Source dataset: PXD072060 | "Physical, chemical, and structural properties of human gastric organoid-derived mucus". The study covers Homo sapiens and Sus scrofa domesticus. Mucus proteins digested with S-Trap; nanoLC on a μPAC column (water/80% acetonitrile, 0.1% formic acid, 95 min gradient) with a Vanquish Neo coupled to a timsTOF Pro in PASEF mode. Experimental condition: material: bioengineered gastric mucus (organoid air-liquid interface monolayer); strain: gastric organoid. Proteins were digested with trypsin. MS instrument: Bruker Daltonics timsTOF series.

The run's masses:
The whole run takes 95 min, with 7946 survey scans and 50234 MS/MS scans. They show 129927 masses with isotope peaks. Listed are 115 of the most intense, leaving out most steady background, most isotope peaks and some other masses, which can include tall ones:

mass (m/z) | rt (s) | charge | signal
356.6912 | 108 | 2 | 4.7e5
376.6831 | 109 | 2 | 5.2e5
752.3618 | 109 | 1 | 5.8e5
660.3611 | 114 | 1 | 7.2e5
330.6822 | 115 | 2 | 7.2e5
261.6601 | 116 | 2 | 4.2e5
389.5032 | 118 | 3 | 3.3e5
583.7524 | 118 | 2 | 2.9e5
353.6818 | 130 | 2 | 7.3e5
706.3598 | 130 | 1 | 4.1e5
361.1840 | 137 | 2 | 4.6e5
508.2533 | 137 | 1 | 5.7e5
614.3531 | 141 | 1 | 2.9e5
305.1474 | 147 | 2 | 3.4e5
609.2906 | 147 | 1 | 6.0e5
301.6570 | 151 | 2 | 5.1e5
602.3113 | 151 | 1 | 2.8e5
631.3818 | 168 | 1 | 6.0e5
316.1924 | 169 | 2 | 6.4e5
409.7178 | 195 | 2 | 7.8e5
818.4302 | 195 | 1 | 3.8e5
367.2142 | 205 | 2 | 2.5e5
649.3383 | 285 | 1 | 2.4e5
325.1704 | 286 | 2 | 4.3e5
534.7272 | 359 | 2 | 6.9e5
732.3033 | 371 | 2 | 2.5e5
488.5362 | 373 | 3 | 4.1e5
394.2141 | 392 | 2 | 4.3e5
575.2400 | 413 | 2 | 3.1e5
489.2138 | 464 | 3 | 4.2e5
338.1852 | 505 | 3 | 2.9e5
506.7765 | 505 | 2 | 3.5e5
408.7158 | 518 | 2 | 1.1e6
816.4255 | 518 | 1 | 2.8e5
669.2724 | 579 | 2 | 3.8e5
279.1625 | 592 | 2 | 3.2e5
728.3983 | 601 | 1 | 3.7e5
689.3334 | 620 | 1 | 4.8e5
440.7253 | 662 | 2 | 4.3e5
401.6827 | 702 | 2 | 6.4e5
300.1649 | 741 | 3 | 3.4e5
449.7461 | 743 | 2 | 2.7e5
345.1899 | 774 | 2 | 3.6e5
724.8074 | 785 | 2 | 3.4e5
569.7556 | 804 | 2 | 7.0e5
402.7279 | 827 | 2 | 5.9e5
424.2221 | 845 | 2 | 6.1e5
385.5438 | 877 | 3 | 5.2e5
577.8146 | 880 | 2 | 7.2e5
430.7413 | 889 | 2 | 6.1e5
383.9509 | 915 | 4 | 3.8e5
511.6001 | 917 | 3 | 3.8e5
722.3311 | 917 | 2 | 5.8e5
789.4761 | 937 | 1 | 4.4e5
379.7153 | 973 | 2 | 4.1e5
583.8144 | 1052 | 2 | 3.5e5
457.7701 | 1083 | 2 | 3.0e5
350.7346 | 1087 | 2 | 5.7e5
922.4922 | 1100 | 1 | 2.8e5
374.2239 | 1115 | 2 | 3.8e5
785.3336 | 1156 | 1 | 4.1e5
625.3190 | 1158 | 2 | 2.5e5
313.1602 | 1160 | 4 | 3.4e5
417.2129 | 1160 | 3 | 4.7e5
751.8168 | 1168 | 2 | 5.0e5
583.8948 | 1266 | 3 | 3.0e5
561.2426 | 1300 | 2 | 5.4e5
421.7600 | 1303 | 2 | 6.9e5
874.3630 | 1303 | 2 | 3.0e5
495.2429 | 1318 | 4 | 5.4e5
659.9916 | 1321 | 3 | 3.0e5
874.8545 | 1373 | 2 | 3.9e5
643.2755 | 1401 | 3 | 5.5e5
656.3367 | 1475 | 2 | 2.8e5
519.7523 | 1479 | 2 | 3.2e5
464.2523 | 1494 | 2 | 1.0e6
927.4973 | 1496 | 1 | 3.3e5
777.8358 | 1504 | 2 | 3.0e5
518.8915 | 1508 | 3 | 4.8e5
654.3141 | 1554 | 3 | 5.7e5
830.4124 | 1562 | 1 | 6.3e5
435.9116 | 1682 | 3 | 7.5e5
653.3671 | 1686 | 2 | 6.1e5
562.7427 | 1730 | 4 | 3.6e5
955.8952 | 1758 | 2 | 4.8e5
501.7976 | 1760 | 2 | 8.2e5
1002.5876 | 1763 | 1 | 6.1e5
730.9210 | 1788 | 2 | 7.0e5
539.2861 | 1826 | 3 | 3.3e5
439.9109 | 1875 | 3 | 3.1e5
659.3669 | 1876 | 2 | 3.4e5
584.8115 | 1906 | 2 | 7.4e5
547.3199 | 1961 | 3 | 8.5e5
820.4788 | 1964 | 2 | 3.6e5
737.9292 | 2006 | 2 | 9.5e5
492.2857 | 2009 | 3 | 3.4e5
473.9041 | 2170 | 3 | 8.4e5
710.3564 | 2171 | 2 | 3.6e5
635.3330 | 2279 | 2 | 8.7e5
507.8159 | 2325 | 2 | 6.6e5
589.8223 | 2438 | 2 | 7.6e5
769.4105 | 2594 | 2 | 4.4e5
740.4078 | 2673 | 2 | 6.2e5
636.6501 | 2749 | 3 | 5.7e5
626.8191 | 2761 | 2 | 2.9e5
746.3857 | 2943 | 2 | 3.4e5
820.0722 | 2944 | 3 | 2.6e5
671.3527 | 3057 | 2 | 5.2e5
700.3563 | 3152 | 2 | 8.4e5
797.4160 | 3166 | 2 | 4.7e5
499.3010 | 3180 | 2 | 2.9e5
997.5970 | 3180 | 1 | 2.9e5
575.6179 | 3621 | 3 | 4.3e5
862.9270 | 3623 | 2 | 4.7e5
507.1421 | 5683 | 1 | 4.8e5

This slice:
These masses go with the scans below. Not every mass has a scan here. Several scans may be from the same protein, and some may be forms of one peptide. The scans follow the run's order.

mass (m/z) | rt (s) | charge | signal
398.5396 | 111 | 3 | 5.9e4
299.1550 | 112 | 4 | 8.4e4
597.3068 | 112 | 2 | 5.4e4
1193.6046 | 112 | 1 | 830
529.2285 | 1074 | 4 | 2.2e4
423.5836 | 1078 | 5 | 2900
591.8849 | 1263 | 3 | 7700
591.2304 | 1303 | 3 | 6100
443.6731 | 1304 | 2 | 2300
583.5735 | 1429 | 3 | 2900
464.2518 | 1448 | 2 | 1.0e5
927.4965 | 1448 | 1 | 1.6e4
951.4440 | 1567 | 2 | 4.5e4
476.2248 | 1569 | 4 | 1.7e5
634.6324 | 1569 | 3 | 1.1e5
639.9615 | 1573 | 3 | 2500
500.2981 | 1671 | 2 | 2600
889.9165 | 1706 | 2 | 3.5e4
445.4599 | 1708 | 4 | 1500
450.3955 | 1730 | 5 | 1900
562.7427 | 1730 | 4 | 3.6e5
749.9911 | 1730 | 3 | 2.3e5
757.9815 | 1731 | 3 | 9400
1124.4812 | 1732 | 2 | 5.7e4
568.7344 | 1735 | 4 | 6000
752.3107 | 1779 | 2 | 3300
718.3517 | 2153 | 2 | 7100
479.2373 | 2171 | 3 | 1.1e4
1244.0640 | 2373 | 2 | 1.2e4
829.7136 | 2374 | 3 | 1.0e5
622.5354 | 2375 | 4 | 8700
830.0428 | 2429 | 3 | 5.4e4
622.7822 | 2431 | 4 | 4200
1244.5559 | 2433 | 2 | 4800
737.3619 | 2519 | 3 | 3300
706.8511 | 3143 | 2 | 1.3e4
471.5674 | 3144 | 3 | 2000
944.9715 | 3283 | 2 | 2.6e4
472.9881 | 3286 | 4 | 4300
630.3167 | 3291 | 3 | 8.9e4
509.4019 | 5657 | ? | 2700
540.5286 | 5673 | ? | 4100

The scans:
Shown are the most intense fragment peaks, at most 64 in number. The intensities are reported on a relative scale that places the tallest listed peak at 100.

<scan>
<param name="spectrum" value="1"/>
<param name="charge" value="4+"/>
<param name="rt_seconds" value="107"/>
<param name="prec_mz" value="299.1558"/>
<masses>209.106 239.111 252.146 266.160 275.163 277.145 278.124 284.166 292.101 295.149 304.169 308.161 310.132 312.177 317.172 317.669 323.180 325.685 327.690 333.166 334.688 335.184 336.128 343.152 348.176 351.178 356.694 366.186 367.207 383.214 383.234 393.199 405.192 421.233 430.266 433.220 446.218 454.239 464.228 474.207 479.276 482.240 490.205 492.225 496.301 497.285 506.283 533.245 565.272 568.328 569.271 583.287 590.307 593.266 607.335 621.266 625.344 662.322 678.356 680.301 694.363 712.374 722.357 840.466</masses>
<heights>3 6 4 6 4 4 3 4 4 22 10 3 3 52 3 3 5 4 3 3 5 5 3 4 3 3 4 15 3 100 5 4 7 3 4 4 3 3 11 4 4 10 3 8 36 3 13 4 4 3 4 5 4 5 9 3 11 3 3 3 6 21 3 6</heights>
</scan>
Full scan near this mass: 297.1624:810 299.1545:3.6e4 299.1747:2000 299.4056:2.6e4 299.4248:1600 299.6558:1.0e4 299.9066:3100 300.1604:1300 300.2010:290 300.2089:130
Identified fragments:
mz,ion
209.106,internal AH
266.160,internal HK
295.149,y2-NH3
304.169,y5-H2O++
312.177,y2
336.128,b3-H2O
348.176,y6-NH3++
356.694,y6++
366.186,y3-NH3
367.207,internal THK
383.214,y3
454.239,a4
464.228,b4-H2O
479.276,y4-NH3
482.240,b4
496.301,y4
569.271,b5
607.335,y5-H2O
625.344,y5
680.301,b6-H2O
694.363,y6-H2O
712.374,y6
840.466,y7
Candidate sequences:
* DTHKSEIAHR (99%)

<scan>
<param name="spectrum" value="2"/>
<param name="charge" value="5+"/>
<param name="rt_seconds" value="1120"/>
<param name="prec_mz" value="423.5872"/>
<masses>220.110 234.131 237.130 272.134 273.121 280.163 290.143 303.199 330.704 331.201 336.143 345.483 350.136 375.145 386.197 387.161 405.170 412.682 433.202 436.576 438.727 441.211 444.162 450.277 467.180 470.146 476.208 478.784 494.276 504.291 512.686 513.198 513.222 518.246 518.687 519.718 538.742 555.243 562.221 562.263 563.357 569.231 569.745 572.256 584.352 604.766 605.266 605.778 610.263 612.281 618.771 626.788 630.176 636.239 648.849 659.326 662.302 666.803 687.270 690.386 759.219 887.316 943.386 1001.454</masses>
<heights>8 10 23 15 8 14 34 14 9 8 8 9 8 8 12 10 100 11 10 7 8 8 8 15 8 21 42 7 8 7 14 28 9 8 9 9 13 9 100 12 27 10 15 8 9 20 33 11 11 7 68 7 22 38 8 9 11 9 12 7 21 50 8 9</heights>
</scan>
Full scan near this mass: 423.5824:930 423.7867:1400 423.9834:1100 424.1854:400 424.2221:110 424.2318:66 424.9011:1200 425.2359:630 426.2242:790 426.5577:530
Identified fragments:
mz,ion
237.130,b2
272.134,y2-H2O
273.121,y2-NH3
290.143,y2
375.145,b9+++
387.161,y3-H2O
405.170,y3
470.146,internal C(+57.02)HGD
476.208,y4
494.276,b4
562.221,b9++
610.263,b10-NH3++
618.771,b10++
636.239,y5
666.803,b11-NH3++
Candidate sequences:
* VHKEC(+57.02)C(+57.02)HGDLLEC(+57.02)ADDR (99%)

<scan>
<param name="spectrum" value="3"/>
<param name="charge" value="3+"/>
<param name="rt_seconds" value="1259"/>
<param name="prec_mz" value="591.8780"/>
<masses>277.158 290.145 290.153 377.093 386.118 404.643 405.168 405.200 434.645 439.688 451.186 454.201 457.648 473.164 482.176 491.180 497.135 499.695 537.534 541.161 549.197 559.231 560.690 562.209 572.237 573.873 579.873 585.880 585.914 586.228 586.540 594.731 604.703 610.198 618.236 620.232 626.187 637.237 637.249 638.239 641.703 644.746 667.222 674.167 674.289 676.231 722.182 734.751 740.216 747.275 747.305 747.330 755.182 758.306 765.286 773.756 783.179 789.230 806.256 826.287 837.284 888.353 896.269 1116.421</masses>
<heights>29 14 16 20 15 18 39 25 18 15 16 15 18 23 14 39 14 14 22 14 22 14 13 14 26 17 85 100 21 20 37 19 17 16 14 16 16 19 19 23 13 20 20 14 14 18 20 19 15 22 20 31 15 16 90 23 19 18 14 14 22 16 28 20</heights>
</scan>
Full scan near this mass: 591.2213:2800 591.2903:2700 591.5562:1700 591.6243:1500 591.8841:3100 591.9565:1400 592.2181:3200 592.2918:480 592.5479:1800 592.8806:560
Identified fragments:
mz,ion
290.145,y2
405.168,y3
439.688,y7++
560.690,b9-H2O++
585.880,parent-H2O+++
618.236,y5-H2O
676.231,b11-H2O++
747.275,y6-H2O
755.182,a6
765.286,y6
783.179,b6
896.269,b7
Candidate sequences:
* EC(+57.02)C(+57.02)HGDLLEC(+57.02)ADDR + an aluminium ion in place of three protons (+23.958 Da) (site open) (35%)

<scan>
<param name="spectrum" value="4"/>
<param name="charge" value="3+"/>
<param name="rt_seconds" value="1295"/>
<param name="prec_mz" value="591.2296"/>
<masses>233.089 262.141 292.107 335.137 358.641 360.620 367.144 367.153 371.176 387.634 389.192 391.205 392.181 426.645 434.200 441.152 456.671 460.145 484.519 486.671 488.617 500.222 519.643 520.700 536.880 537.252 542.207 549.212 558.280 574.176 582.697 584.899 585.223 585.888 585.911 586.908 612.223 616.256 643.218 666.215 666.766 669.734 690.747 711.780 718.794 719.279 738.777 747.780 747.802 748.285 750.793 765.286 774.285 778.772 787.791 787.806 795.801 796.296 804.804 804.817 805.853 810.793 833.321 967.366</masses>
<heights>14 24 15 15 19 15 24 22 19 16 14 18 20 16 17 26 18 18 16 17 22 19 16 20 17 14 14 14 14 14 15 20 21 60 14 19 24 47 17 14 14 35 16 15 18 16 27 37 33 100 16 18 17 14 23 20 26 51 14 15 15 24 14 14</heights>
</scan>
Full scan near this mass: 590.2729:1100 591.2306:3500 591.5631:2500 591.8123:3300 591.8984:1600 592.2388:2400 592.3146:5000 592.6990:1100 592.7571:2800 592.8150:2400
Identified fragments: -
Candidate sequences: unassigned

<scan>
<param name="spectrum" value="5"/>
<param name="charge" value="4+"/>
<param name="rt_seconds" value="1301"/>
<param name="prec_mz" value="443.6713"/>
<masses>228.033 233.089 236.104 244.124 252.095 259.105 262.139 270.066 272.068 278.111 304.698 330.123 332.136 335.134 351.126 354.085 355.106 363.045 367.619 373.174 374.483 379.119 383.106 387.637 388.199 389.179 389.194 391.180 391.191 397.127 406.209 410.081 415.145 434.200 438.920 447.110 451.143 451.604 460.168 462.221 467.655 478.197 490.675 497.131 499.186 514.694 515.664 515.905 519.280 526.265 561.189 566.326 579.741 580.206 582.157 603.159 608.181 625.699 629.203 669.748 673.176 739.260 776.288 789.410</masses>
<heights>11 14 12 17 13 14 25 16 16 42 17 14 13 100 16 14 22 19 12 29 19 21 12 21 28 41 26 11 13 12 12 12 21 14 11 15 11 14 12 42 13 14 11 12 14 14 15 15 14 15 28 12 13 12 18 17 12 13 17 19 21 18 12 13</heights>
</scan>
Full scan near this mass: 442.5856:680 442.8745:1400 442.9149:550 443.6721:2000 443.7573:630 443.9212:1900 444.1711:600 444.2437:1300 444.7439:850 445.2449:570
Identified fragments:
mz,ion
262.139,y2
278.111,b2
335.134,b3
379.119,y6-NH3++
387.637,y6++
397.127,y3-H2O
406.209,a4
415.145,y3
434.200,b4
467.655,y7++
669.748,y10++
739.260,y12-NH3++
Candidate sequences:
* YNGVFQEC(+57.02)C(+57.02)QAEDK, carrying an aluminium ion in place of three protons (+23.958 Da) at an undetermined site (90%)

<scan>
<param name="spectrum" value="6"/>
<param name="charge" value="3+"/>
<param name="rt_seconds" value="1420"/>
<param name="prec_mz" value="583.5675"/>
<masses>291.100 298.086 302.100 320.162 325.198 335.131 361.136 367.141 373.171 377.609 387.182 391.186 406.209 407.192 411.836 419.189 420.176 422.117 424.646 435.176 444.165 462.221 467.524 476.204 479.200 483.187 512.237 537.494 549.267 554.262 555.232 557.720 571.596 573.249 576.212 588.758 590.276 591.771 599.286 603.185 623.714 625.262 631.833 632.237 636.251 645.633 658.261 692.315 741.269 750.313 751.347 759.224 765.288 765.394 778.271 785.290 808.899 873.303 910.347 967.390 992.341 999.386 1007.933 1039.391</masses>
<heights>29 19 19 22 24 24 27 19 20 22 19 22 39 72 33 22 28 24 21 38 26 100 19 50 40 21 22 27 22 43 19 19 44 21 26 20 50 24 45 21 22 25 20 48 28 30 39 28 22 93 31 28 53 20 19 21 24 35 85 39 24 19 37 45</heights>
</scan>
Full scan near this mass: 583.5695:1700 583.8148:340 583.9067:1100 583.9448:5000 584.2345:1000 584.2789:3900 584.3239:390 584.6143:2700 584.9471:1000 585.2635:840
Identified fragments:
mz,ion
367.141,y6-NH3++
373.171,y3-H2O
391.186,y3
462.221,y4
573.249,y5-NH3
590.276,y5
692.315,b6-H2O
750.313,y6
910.347,y7
999.386,b8
1039.391,y8
Candidate sequences:
* YN(+0.98)GVFQEC(+57.02)C(+57.02)QAEDK (65%)
* YNGVFQ(+0.98)EC(+57.02)C(+57.02)QAEDK (20%)
The peaks do not settle the modification site.

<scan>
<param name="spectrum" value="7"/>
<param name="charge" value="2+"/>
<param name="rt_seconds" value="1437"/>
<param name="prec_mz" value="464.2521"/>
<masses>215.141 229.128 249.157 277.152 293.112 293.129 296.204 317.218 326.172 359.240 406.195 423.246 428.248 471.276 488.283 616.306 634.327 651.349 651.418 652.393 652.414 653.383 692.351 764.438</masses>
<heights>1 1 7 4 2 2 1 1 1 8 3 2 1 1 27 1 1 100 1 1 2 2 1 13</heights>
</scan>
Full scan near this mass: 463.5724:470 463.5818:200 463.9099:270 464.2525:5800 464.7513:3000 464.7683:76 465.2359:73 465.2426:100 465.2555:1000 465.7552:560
Identified fragments:
mz,ion
229.128,y2-NH3
249.157,a2
277.152,b2
293.112,internal YE
326.172,y5++
359.240,y3
406.195,internal LYE
488.283,y4
634.327,y5-NH3
651.349,y5
764.438,y6
Candidate sequences:
* YLYEIAR (90%)
* YIYEIAR (5%)
These differ only by I and L, which have the same mass.

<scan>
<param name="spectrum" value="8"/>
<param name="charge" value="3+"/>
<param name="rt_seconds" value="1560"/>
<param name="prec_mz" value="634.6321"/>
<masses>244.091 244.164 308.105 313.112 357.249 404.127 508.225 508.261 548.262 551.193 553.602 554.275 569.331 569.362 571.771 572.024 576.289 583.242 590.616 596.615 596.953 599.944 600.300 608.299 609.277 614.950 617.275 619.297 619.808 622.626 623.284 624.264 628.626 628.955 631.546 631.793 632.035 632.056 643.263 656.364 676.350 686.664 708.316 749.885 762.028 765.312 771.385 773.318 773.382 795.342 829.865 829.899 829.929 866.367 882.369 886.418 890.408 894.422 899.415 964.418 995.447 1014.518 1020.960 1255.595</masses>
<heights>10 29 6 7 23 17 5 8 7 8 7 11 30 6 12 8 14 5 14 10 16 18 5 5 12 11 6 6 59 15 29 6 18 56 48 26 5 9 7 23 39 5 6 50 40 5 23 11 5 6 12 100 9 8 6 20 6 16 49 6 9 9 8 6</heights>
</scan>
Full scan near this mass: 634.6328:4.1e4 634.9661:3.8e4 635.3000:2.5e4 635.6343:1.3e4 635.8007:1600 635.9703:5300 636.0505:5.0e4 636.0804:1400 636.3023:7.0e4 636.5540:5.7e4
Identified fragments:
mz,ion
244.091,b2
244.164,y2
308.105,internal C(+57.02)F
357.249,y3
404.127,b3
508.225,internal C(+57.02)FLS
551.193,b4
553.602,y14+++
569.331,y5
576.289,y10++
596.615,y15+++
596.953,y15+++ 13C
619.808,y11++
628.626,parent-H2O+++
628.955,parent-NH3+++
656.364,y6
676.350,y12++
749.885,y13++
771.385,y7
773.318,b13++
829.865,b14++
829.899,y14++
886.418,y8
894.422,y15++
1014.518,y9
Candidate sequences:
* NEC(+57.02)FLSHKDDSPDLPK (99%)

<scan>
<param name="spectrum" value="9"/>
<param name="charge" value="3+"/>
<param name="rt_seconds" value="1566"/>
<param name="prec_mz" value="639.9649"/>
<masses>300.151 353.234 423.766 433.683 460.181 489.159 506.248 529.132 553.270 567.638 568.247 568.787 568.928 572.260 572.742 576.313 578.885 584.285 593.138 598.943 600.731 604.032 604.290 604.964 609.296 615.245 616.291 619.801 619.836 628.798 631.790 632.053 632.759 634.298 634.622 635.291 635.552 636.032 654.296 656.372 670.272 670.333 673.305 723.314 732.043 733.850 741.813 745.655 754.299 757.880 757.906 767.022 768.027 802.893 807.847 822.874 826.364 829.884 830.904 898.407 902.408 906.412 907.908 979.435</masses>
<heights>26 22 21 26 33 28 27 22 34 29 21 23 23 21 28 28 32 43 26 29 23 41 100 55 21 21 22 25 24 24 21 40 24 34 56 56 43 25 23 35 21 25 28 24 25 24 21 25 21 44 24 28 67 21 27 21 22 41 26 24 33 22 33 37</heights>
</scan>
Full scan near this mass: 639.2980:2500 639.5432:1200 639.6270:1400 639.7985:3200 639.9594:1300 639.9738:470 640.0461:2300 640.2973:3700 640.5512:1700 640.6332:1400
Identified fragments: -
Candidate sequences: no confident match

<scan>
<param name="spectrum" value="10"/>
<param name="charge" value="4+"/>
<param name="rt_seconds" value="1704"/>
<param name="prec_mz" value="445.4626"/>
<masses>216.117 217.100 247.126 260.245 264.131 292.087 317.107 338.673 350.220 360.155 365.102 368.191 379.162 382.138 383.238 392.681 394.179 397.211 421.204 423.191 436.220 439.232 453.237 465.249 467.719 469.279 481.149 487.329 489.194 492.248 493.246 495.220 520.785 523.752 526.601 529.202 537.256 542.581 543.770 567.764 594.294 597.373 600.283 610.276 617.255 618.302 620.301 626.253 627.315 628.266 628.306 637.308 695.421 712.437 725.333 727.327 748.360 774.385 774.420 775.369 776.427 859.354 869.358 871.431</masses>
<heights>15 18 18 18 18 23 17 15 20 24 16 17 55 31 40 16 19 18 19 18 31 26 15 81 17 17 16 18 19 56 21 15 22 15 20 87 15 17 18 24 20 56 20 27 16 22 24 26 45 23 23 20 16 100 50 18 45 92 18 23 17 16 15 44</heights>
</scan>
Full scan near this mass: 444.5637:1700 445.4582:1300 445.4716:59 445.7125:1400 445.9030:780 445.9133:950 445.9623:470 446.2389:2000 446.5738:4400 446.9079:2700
Identified fragments:
mz,ion
360.155,internal PFD
379.162,b3
382.138,internal DEH
383.238,y3
436.220,y7++
492.248,b4
529.202,internal FDEH
610.276,y5-NH3
620.301,b5
626.253,internal PFDEH
627.315,y5
748.360,b6
774.385,y6
871.431,y7
Candidate sequences:
* SQYLQQC(+57.02)PFDEHVK (99%)

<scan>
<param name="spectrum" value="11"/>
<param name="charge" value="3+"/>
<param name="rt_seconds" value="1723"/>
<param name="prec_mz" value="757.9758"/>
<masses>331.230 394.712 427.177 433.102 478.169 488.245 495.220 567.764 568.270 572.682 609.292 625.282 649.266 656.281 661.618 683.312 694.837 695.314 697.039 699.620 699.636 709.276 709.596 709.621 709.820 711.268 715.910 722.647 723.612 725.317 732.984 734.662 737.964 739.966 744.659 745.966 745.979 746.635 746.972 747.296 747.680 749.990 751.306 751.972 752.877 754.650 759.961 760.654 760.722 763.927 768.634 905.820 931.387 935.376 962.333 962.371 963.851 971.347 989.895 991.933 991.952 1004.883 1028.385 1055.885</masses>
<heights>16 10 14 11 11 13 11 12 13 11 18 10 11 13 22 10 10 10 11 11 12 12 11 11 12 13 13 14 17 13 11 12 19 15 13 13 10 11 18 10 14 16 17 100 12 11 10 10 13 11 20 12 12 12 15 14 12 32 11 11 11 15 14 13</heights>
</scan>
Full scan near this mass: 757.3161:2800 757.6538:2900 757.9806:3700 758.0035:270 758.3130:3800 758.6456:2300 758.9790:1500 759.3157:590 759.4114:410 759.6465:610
Identified fragments: -
Candidate sequences: unknown

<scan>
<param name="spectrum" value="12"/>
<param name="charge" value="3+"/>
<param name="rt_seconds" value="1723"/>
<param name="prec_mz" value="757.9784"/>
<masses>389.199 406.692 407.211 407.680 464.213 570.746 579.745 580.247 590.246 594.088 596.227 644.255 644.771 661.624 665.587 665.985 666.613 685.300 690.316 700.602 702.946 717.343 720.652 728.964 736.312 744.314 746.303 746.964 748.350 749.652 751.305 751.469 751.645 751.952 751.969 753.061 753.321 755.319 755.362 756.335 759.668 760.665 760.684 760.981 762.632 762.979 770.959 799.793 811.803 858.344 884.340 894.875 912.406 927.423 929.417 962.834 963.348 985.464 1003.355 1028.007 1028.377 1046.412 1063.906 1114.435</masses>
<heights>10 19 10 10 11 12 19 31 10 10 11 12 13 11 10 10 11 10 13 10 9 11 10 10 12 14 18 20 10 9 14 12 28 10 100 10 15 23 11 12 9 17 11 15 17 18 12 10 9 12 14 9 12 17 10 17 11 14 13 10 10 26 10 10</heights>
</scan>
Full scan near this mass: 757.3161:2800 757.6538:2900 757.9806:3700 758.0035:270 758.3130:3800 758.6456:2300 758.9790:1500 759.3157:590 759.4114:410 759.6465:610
Identified fragments: -
Candidate sequences: unassigned

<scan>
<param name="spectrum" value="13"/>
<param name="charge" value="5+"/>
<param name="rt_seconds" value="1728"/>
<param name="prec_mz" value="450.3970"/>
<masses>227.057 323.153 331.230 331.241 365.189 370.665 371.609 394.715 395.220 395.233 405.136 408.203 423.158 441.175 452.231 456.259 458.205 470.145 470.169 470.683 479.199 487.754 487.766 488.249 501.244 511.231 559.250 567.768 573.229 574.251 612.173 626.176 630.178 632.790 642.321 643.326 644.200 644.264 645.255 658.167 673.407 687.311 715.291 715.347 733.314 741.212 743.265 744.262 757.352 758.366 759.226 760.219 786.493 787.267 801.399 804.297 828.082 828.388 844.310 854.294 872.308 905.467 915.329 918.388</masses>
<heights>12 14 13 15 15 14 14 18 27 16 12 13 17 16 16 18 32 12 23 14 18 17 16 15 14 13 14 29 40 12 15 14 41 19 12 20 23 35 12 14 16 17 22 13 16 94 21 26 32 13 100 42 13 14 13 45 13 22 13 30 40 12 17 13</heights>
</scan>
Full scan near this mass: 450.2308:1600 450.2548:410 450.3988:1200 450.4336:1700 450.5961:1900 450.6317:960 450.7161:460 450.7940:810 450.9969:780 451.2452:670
Identified fragments:
mz,ion
331.230,y3
394.715,y7++
452.231,y8++
456.259,internal RADL
458.205,internal ADDR
470.145,internal C(+57.02)HGD
487.754,y9++
559.250,y10-NH3++
567.768,y10++
626.176,b5-H2O
644.200,b5
673.407,y6
741.212,b6-H2O
759.226,b6
844.310,a7
854.294,b7-H2O
872.308,b7
Candidate sequences:
* EC(+57.02)C(+57.02)HGDLLEC(+57.02)ADDRADLAK (99%)

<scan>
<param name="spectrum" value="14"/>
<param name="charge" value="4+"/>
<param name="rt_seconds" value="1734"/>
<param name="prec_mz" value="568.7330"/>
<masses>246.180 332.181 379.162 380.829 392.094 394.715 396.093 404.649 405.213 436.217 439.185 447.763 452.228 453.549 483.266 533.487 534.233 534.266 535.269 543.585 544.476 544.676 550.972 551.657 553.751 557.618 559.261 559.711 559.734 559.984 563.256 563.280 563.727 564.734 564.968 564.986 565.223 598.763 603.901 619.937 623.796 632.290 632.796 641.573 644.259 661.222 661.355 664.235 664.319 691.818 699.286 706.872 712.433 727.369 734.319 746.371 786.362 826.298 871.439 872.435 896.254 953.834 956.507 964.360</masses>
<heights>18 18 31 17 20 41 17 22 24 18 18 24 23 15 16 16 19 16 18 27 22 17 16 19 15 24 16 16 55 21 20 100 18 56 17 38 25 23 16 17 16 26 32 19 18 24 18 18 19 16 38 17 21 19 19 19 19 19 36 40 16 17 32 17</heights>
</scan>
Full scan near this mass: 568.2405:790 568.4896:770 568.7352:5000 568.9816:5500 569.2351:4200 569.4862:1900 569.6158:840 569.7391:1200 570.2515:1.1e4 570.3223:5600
Identified fragments:
mz,ion
392.094,b6++
394.715,y7++
452.228,y8++
543.585,y14+++
559.261,y10-NH3++
632.290,y11++
632.796,y11++ 13C
896.254,b7
Candidate sequences:
* EC(+57.02)C(+57.02)HGDLLEC(+57.02)ADDRADLAK + an aluminium ion in place of three protons (+23.958 Da) (site open) (25%)

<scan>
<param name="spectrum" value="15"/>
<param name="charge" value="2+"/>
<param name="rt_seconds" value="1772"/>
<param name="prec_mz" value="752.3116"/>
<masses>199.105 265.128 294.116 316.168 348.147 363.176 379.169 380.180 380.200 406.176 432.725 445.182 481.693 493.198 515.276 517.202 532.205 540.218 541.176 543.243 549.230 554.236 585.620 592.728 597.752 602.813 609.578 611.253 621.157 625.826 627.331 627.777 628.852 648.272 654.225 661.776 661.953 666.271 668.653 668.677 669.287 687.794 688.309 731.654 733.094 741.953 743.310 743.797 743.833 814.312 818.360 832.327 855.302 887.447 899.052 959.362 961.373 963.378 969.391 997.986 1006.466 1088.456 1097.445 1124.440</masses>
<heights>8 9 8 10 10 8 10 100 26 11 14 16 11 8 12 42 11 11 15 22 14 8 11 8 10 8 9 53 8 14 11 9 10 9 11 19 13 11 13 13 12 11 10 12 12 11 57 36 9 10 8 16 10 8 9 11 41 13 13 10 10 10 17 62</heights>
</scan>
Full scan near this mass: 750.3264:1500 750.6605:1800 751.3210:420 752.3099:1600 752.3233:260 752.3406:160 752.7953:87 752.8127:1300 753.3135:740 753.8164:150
Identified fragments:
mz,ion
380.180,y3
517.202,b4
543.243,y4
611.253,b10++
661.776,b11++
743.310,parent-H2O++
743.797,parent-NH3++
814.312,b7-H2O
832.327,b7
961.373,b8
969.391,y8-H2O
1124.440,b9
Candidate sequences:
* DTYHPMSEYPTY (99%)

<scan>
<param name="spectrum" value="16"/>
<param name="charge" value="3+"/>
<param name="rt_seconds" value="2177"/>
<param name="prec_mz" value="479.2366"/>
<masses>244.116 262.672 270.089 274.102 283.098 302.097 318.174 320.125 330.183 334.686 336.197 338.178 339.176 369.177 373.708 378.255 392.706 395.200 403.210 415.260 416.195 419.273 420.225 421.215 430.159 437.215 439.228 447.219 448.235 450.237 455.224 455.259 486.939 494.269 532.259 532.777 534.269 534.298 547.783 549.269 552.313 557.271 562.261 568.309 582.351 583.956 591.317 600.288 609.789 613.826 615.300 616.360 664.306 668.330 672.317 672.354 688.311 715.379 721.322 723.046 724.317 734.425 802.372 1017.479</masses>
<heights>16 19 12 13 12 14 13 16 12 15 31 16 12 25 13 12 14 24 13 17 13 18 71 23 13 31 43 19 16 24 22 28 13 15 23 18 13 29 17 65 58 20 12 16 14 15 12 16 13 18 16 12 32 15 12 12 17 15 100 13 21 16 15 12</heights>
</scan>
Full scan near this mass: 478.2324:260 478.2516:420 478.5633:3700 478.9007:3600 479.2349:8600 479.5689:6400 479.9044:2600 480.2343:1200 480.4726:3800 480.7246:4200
Identified fragments:
mz,ion
302.097,internal GDE
320.125,internal FGD
420.225,y3
437.215,b4-H2O
455.224,b4
549.269,y4
568.309,b5
664.306,y5
715.379,b6
721.322,y6
Candidate sequences:
* SLH(+15.99)TLFGDELC(+57.02)K (45%)

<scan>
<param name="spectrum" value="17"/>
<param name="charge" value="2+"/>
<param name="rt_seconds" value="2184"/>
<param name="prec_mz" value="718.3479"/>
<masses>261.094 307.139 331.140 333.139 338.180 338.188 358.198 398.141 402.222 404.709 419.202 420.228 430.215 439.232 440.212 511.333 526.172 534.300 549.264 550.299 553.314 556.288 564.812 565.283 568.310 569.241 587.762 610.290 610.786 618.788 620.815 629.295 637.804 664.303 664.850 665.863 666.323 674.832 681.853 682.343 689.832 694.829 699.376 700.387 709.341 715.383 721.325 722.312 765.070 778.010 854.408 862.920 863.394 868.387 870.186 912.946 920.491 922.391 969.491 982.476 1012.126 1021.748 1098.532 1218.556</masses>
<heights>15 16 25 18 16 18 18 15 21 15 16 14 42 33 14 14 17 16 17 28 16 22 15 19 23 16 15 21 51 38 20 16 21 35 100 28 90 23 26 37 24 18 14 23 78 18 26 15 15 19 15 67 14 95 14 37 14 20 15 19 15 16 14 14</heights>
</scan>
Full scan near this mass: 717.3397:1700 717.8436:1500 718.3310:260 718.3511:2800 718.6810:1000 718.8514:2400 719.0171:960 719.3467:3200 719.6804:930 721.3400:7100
Identified fragments: -
Candidate sequences: unidentified

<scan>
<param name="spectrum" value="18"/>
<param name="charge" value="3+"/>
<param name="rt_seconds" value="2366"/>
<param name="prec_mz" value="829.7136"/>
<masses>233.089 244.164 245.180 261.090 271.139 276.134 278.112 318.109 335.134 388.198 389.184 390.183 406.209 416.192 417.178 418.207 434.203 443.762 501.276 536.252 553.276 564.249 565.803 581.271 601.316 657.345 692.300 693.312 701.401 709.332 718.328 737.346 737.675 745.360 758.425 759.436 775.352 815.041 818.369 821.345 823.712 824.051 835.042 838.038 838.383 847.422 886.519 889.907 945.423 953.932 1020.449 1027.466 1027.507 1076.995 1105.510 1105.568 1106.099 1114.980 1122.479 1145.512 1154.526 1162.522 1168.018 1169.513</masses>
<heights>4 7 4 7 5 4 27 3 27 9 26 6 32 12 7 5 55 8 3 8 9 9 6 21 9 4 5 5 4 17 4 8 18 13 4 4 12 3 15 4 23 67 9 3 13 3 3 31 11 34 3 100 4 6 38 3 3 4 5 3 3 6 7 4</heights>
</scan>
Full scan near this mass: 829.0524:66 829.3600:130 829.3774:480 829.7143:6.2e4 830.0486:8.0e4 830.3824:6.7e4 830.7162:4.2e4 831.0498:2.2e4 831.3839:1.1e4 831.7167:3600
Compared with scan 5, the neutral mass is about 715.46 Da heavier. Shared peaks include that scan's b2, b3 and b4. Moved by the same mass, divided by the ion's charge: that scan's y6++ to 745.360 (y13++ here), y10++ to 1027.466 (y17++ here).
Identified fragments:
mz,ion
244.164,y2
261.090,b2-NH3
271.139,internal NGV
276.134,internal FQ
278.112,b2
318.109,b3-NH3
335.134,b3
406.209,a4
416.192,b4-H2O
417.178,b4-NH3
418.207,internal NGVF
434.203,b4
443.762,y8++
501.276,y9++
553.276,a5
564.249,b5-NH3
565.803,y10++
581.271,b5
601.316,y11++
692.300,b6-NH3
701.401,y6
709.332,b6
718.328,y18+++
745.360,y13++
758.425,y7
775.352,y20+++
821.345,b7-NH3
823.712,parent-H2O+++
824.051,parent-H2O+++ 13C
838.383,b7
886.519,y8
889.907,y15++
945.423,y16-NH3++
953.932,y16++
1027.466,y17++
1076.995,y18++
1105.510,y19++
1122.479,b19++
1162.522,y20++
Candidate sequences:
* YNGVFQEC(+57.02)C(+57.02)QAEDKGAC(+57.02)LLPK (99%)

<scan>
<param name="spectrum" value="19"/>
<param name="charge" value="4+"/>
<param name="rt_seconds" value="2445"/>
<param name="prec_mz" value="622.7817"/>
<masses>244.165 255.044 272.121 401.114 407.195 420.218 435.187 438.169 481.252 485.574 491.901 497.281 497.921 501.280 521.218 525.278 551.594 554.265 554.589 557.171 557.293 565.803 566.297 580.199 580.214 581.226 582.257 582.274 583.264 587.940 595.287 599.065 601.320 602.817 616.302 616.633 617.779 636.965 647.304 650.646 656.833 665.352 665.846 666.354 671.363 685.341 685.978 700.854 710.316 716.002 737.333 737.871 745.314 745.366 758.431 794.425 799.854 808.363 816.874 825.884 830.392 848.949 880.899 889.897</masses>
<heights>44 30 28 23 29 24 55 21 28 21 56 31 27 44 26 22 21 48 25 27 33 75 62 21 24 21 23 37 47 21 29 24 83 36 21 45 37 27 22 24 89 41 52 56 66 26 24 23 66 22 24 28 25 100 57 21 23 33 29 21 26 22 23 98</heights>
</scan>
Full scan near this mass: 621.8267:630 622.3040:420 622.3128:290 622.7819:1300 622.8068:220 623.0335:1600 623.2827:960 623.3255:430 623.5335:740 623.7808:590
Compared with scan 18, this peptide measures about 0.98 Da heavier. Recurring here: scan 18's y2, y7, y9++, y10++, y11++, y13++ and y15++. Moved by the same mass: scan 18's b4 to 435.187, b5 to 582.257, b6 to 710.316.
Identified fragments:
mz,ion
244.165,y2
407.195,a4
435.187,b4
501.280,y9++
554.265,a5
557.293,y10-NH3++
565.803,y10++
582.257,b5
601.320,y11++
656.833,y12-NH3++
665.352,y12++
710.316,b6
737.333,y19+++
745.366,y13++
758.431,y7
816.874,y14-NH3++
880.899,y15-H2O++
889.897,y15++
Candidate sequences:
* YN(+0.98)GVFQEC(+57.02)C(+57.02)QAEDKGAC(+57.02)LLPK (98%)

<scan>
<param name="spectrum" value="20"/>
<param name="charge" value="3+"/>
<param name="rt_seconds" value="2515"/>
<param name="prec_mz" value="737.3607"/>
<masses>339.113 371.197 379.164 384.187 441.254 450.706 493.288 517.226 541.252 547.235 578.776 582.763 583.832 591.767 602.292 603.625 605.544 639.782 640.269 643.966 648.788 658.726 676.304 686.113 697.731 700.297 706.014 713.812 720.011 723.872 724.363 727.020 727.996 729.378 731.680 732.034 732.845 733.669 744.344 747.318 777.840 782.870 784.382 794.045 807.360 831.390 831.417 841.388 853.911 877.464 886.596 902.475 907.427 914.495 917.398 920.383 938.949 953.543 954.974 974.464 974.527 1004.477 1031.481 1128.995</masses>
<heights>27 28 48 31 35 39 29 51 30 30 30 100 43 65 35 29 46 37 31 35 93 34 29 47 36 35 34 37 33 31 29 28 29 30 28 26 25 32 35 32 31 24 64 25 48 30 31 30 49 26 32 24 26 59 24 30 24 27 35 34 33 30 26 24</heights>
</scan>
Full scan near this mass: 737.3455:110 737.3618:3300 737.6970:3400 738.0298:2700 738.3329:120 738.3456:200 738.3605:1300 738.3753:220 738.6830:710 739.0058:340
Identified fragments:
mz,ion
700.297,b9-H2O
729.378,y8-NH3
731.680,parent-NH3+++
831.390,b10
914.495,y10
Candidate sequences:
* VSAGN(+0.98)GGSSLSYTNPAVAATSANL (50%)

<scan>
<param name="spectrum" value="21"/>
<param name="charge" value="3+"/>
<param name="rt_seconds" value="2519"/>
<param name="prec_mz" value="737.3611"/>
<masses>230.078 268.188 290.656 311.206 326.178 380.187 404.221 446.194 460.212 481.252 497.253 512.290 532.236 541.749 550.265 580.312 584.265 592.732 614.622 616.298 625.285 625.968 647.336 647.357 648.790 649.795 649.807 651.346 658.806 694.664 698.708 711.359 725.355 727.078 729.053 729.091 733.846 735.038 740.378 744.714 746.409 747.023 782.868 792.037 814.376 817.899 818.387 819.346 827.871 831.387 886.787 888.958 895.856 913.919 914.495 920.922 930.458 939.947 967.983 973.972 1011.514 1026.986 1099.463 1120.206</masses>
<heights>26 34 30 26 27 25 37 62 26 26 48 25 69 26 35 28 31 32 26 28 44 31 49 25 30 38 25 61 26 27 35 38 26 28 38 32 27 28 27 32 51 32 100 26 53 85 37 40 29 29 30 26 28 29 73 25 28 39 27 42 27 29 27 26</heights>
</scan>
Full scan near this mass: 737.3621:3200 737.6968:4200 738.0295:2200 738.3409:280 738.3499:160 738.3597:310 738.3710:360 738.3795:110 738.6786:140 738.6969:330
Identified fragments:
mz,ion
404.221,y4
647.336,y7
746.409,y8
831.387,b10
914.495,y10
1011.514,y11-NH3
Candidate sequences:
* VSAGN(+0.98)GGSSLSYTNPAVAATSANL (50%)

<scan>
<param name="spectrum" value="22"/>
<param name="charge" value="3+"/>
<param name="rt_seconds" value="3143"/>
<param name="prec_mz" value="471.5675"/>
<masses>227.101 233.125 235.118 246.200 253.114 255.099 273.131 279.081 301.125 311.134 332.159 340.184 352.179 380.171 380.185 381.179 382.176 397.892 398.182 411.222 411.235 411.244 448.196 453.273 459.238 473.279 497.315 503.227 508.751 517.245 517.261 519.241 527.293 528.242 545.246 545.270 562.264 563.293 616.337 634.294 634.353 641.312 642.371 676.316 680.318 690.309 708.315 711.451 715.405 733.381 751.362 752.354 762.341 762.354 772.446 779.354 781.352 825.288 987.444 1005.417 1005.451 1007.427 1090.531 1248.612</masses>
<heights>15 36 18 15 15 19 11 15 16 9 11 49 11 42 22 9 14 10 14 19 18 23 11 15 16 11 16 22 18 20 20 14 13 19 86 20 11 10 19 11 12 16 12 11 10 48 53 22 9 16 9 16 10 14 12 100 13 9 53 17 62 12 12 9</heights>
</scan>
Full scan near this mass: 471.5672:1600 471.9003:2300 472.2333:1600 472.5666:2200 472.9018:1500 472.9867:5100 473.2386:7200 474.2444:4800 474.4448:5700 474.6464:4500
Identified fragments:
mz,ion
227.101,internal PE
235.118,b2
273.131,b4++
332.159,internal YAP
380.171,b3-H2O
381.179,b6-H2O++
382.176,internal FYA
398.182,b3
411.222,internal APEL
453.273,internal PELL
503.227,b8++
545.246,b4
616.337,y5-H2O
634.353,y5
680.318,a5
690.309,b5-H2O
708.315,b5
751.362,a6
779.354,b6
987.444,b8-H2O
1005.451,b8
Candidate sequences:
* HPYFYAPELLY (99%)

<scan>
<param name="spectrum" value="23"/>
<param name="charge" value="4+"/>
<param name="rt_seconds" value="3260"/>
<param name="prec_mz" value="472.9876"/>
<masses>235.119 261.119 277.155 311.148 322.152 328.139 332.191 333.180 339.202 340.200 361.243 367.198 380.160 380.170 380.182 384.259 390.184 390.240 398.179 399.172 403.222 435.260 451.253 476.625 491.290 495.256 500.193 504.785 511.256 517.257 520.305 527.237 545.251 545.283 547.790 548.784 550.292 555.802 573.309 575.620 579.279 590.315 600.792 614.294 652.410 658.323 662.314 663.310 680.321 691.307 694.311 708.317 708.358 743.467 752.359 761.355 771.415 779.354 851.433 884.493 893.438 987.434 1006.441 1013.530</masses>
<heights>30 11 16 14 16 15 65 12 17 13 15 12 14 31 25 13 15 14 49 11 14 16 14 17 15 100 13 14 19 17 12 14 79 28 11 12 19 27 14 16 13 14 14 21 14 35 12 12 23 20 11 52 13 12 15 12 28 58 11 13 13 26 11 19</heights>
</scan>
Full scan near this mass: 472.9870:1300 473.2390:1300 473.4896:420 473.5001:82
Relative to scan 22, this peptide measures about 476.24 Da heavier. The peaks in common include that scan's b2, b3, b4, b5 and b6.
Identified fragments:
mz,ion
235.119,b2
277.155,internal LY
332.191,y3
380.170,b3-H2O
390.184,b6++
390.240,internal LLY
398.179,b3
495.256,y4
511.256,internal LYYA
517.257,a4
527.237,b4-H2O
545.251,b4
555.802,y9++
658.323,y5
680.321,a5
708.317,b5
761.355,b6-H2O
771.415,y6
779.354,b6
884.493,y7
987.434,b8-H2O
1013.530,y8
Candidate sequences:
* HPYFYAPELLYYANK (99%)

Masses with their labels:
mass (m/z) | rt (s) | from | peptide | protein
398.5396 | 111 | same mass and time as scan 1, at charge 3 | DTHKSEIAHR | ALB of Bos taurus, a contaminant
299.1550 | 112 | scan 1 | DTHKSEIAHR | ALB of Bos taurus, a contaminant
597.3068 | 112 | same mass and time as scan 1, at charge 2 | DTHKSEIAHR | ALB of Bos taurus, a contaminant
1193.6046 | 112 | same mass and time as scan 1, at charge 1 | DTHKSEIAHR | ALB of Bos taurus, a contaminant
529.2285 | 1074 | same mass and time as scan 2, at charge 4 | VHKEC(+57.02)C(+57.02)HGDLLEC(+57.02)ADDR | ALB of Bos taurus, a contaminant
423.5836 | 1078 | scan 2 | VHKEC(+57.02)C(+57.02)HGDLLEC(+57.02)ADDR | ALB of Bos taurus, a contaminant
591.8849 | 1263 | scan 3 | EC(+57.02)C(+57.02)HGDLLEC(+57.02)ADDR with an aluminium ion in place of three protons (+23.958 Da) (unlocalised) (only a guess) | ALB of Bos taurus, a contaminant, if the peptide is right
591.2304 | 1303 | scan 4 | unknown | -
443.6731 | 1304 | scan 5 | YNGVFQEC(+57.02)C(+57.02)QAEDK plus an aluminium ion in place of three protons (+23.958 Da), site not determined | ALB of Bos taurus, a contaminant
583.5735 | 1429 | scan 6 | YN(+0.98)GVFQEC(+57.02)C(+57.02)QAEDK (site uncertain) | ALB of Bos taurus, a contaminant
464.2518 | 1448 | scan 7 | YLYEIAR | ALB of Bos taurus (or a close relative), a contaminant
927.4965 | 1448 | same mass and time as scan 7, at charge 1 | YLYEIAR | ALB of Bos taurus (or a close relative), a contaminant
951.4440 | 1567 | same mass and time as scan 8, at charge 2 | NEC(+57.02)FLSHKDDSPDLPK | ALB of Bos taurus, a contaminant
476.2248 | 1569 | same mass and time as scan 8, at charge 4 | NEC(+57.02)FLSHKDDSPDLPK | ALB of Bos taurus, a contaminant
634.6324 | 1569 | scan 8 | NEC(+57.02)FLSHKDDSPDLPK | ALB of Bos taurus, a contaminant
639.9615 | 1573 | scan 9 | unknown | -
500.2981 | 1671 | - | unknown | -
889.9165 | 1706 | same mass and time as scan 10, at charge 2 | SQYLQQC(+57.02)PFDEHVK | ALB of Bos taurus, a contaminant
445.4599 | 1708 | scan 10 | SQYLQQC(+57.02)PFDEHVK | ALB of Bos taurus, a contaminant
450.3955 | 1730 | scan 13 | EC(+57.02)C(+57.02)HGDLLEC(+57.02)ADDRADLAK | ALB of Bos taurus, a contaminant
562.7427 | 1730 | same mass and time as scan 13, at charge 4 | EC(+57.02)C(+57.02)HGDLLEC(+57.02)ADDRADLAK | ALB of Bos taurus, a contaminant
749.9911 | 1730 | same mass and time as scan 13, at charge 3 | EC(+57.02)C(+57.02)HGDLLEC(+57.02)ADDRADLAK | ALB of Bos taurus, a contaminant
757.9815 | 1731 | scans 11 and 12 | unknown | -
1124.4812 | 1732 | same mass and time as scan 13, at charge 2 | EC(+57.02)C(+57.02)HGDLLEC(+57.02)ADDRADLAK | ALB of Bos taurus, a contaminant
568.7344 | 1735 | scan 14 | EC(+57.02)C(+57.02)HGDLLEC(+57.02)ADDRADLAK, carrying an aluminium ion in place of three protons (+23.958 Da) at an undetermined site (only a guess) | ALB of Bos taurus, a contaminant, if the peptide is right
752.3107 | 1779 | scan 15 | DTYHPMSEYPTY | MUC1
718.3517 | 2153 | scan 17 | unknown | -
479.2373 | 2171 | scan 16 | SLH(+15.99)TLFGDELC(+57.02)K (only a guess) | ALB of Bos taurus, a contaminant, if the peptide is right
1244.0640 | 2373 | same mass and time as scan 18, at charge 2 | YNGVFQEC(+57.02)C(+57.02)QAEDKGAC(+57.02)LLPK | ALB of Bos taurus, a contaminant
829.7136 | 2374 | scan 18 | YNGVFQEC(+57.02)C(+57.02)QAEDKGAC(+57.02)LLPK | ALB of Bos taurus, a contaminant
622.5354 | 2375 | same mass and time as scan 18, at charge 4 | YNGVFQEC(+57.02)C(+57.02)QAEDKGAC(+57.02)LLPK | ALB of Bos taurus, a contaminant
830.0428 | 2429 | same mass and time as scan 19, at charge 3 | YN(+0.98)GVFQEC(+57.02)C(+57.02)QAEDKGAC(+57.02)LLPK | ALB of Bos taurus, a contaminant
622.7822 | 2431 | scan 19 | YN(+0.98)GVFQEC(+57.02)C(+57.02)QAEDKGAC(+57.02)LLPK | ALB of Bos taurus, a contaminant
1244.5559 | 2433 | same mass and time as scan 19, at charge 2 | YN(+0.98)GVFQEC(+57.02)C(+57.02)QAEDKGAC(+57.02)LLPK | ALB of Bos taurus, a contaminant
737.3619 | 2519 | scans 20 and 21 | VSAGN(+0.98)GGSSLSYTNPAVAATSANL (uncertain) | MUC1, if the peptide is right
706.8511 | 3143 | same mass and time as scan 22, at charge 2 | HPYFYAPELLY | ALB of Bos taurus, a contaminant
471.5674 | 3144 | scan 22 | HPYFYAPELLY | ALB of Bos taurus, a contaminant
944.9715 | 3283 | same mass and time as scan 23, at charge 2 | HPYFYAPELLYYANK | ALB of Bos taurus, a contaminant
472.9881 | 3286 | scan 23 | HPYFYAPELLYYANK | ALB of Bos taurus, a contaminant
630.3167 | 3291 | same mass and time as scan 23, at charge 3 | HPYFYAPELLYYANK | ALB of Bos taurus, a contaminant
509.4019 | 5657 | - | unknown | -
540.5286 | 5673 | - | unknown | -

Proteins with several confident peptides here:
- Scans 1, 2, 5, 6, 7, 8, 10, 13, 18, 19, 22 and 23: 10 peptides of Albumin (ALB, P02769, Bos taurus), a common contaminant. These scans cover residues 25-34, 52-65, 123-138, 161-167, 169-204 and 264-285 of its 607 residues. 1 of the peptides could also come from a close relative. Scans 3, 14 and 16 may belong here too.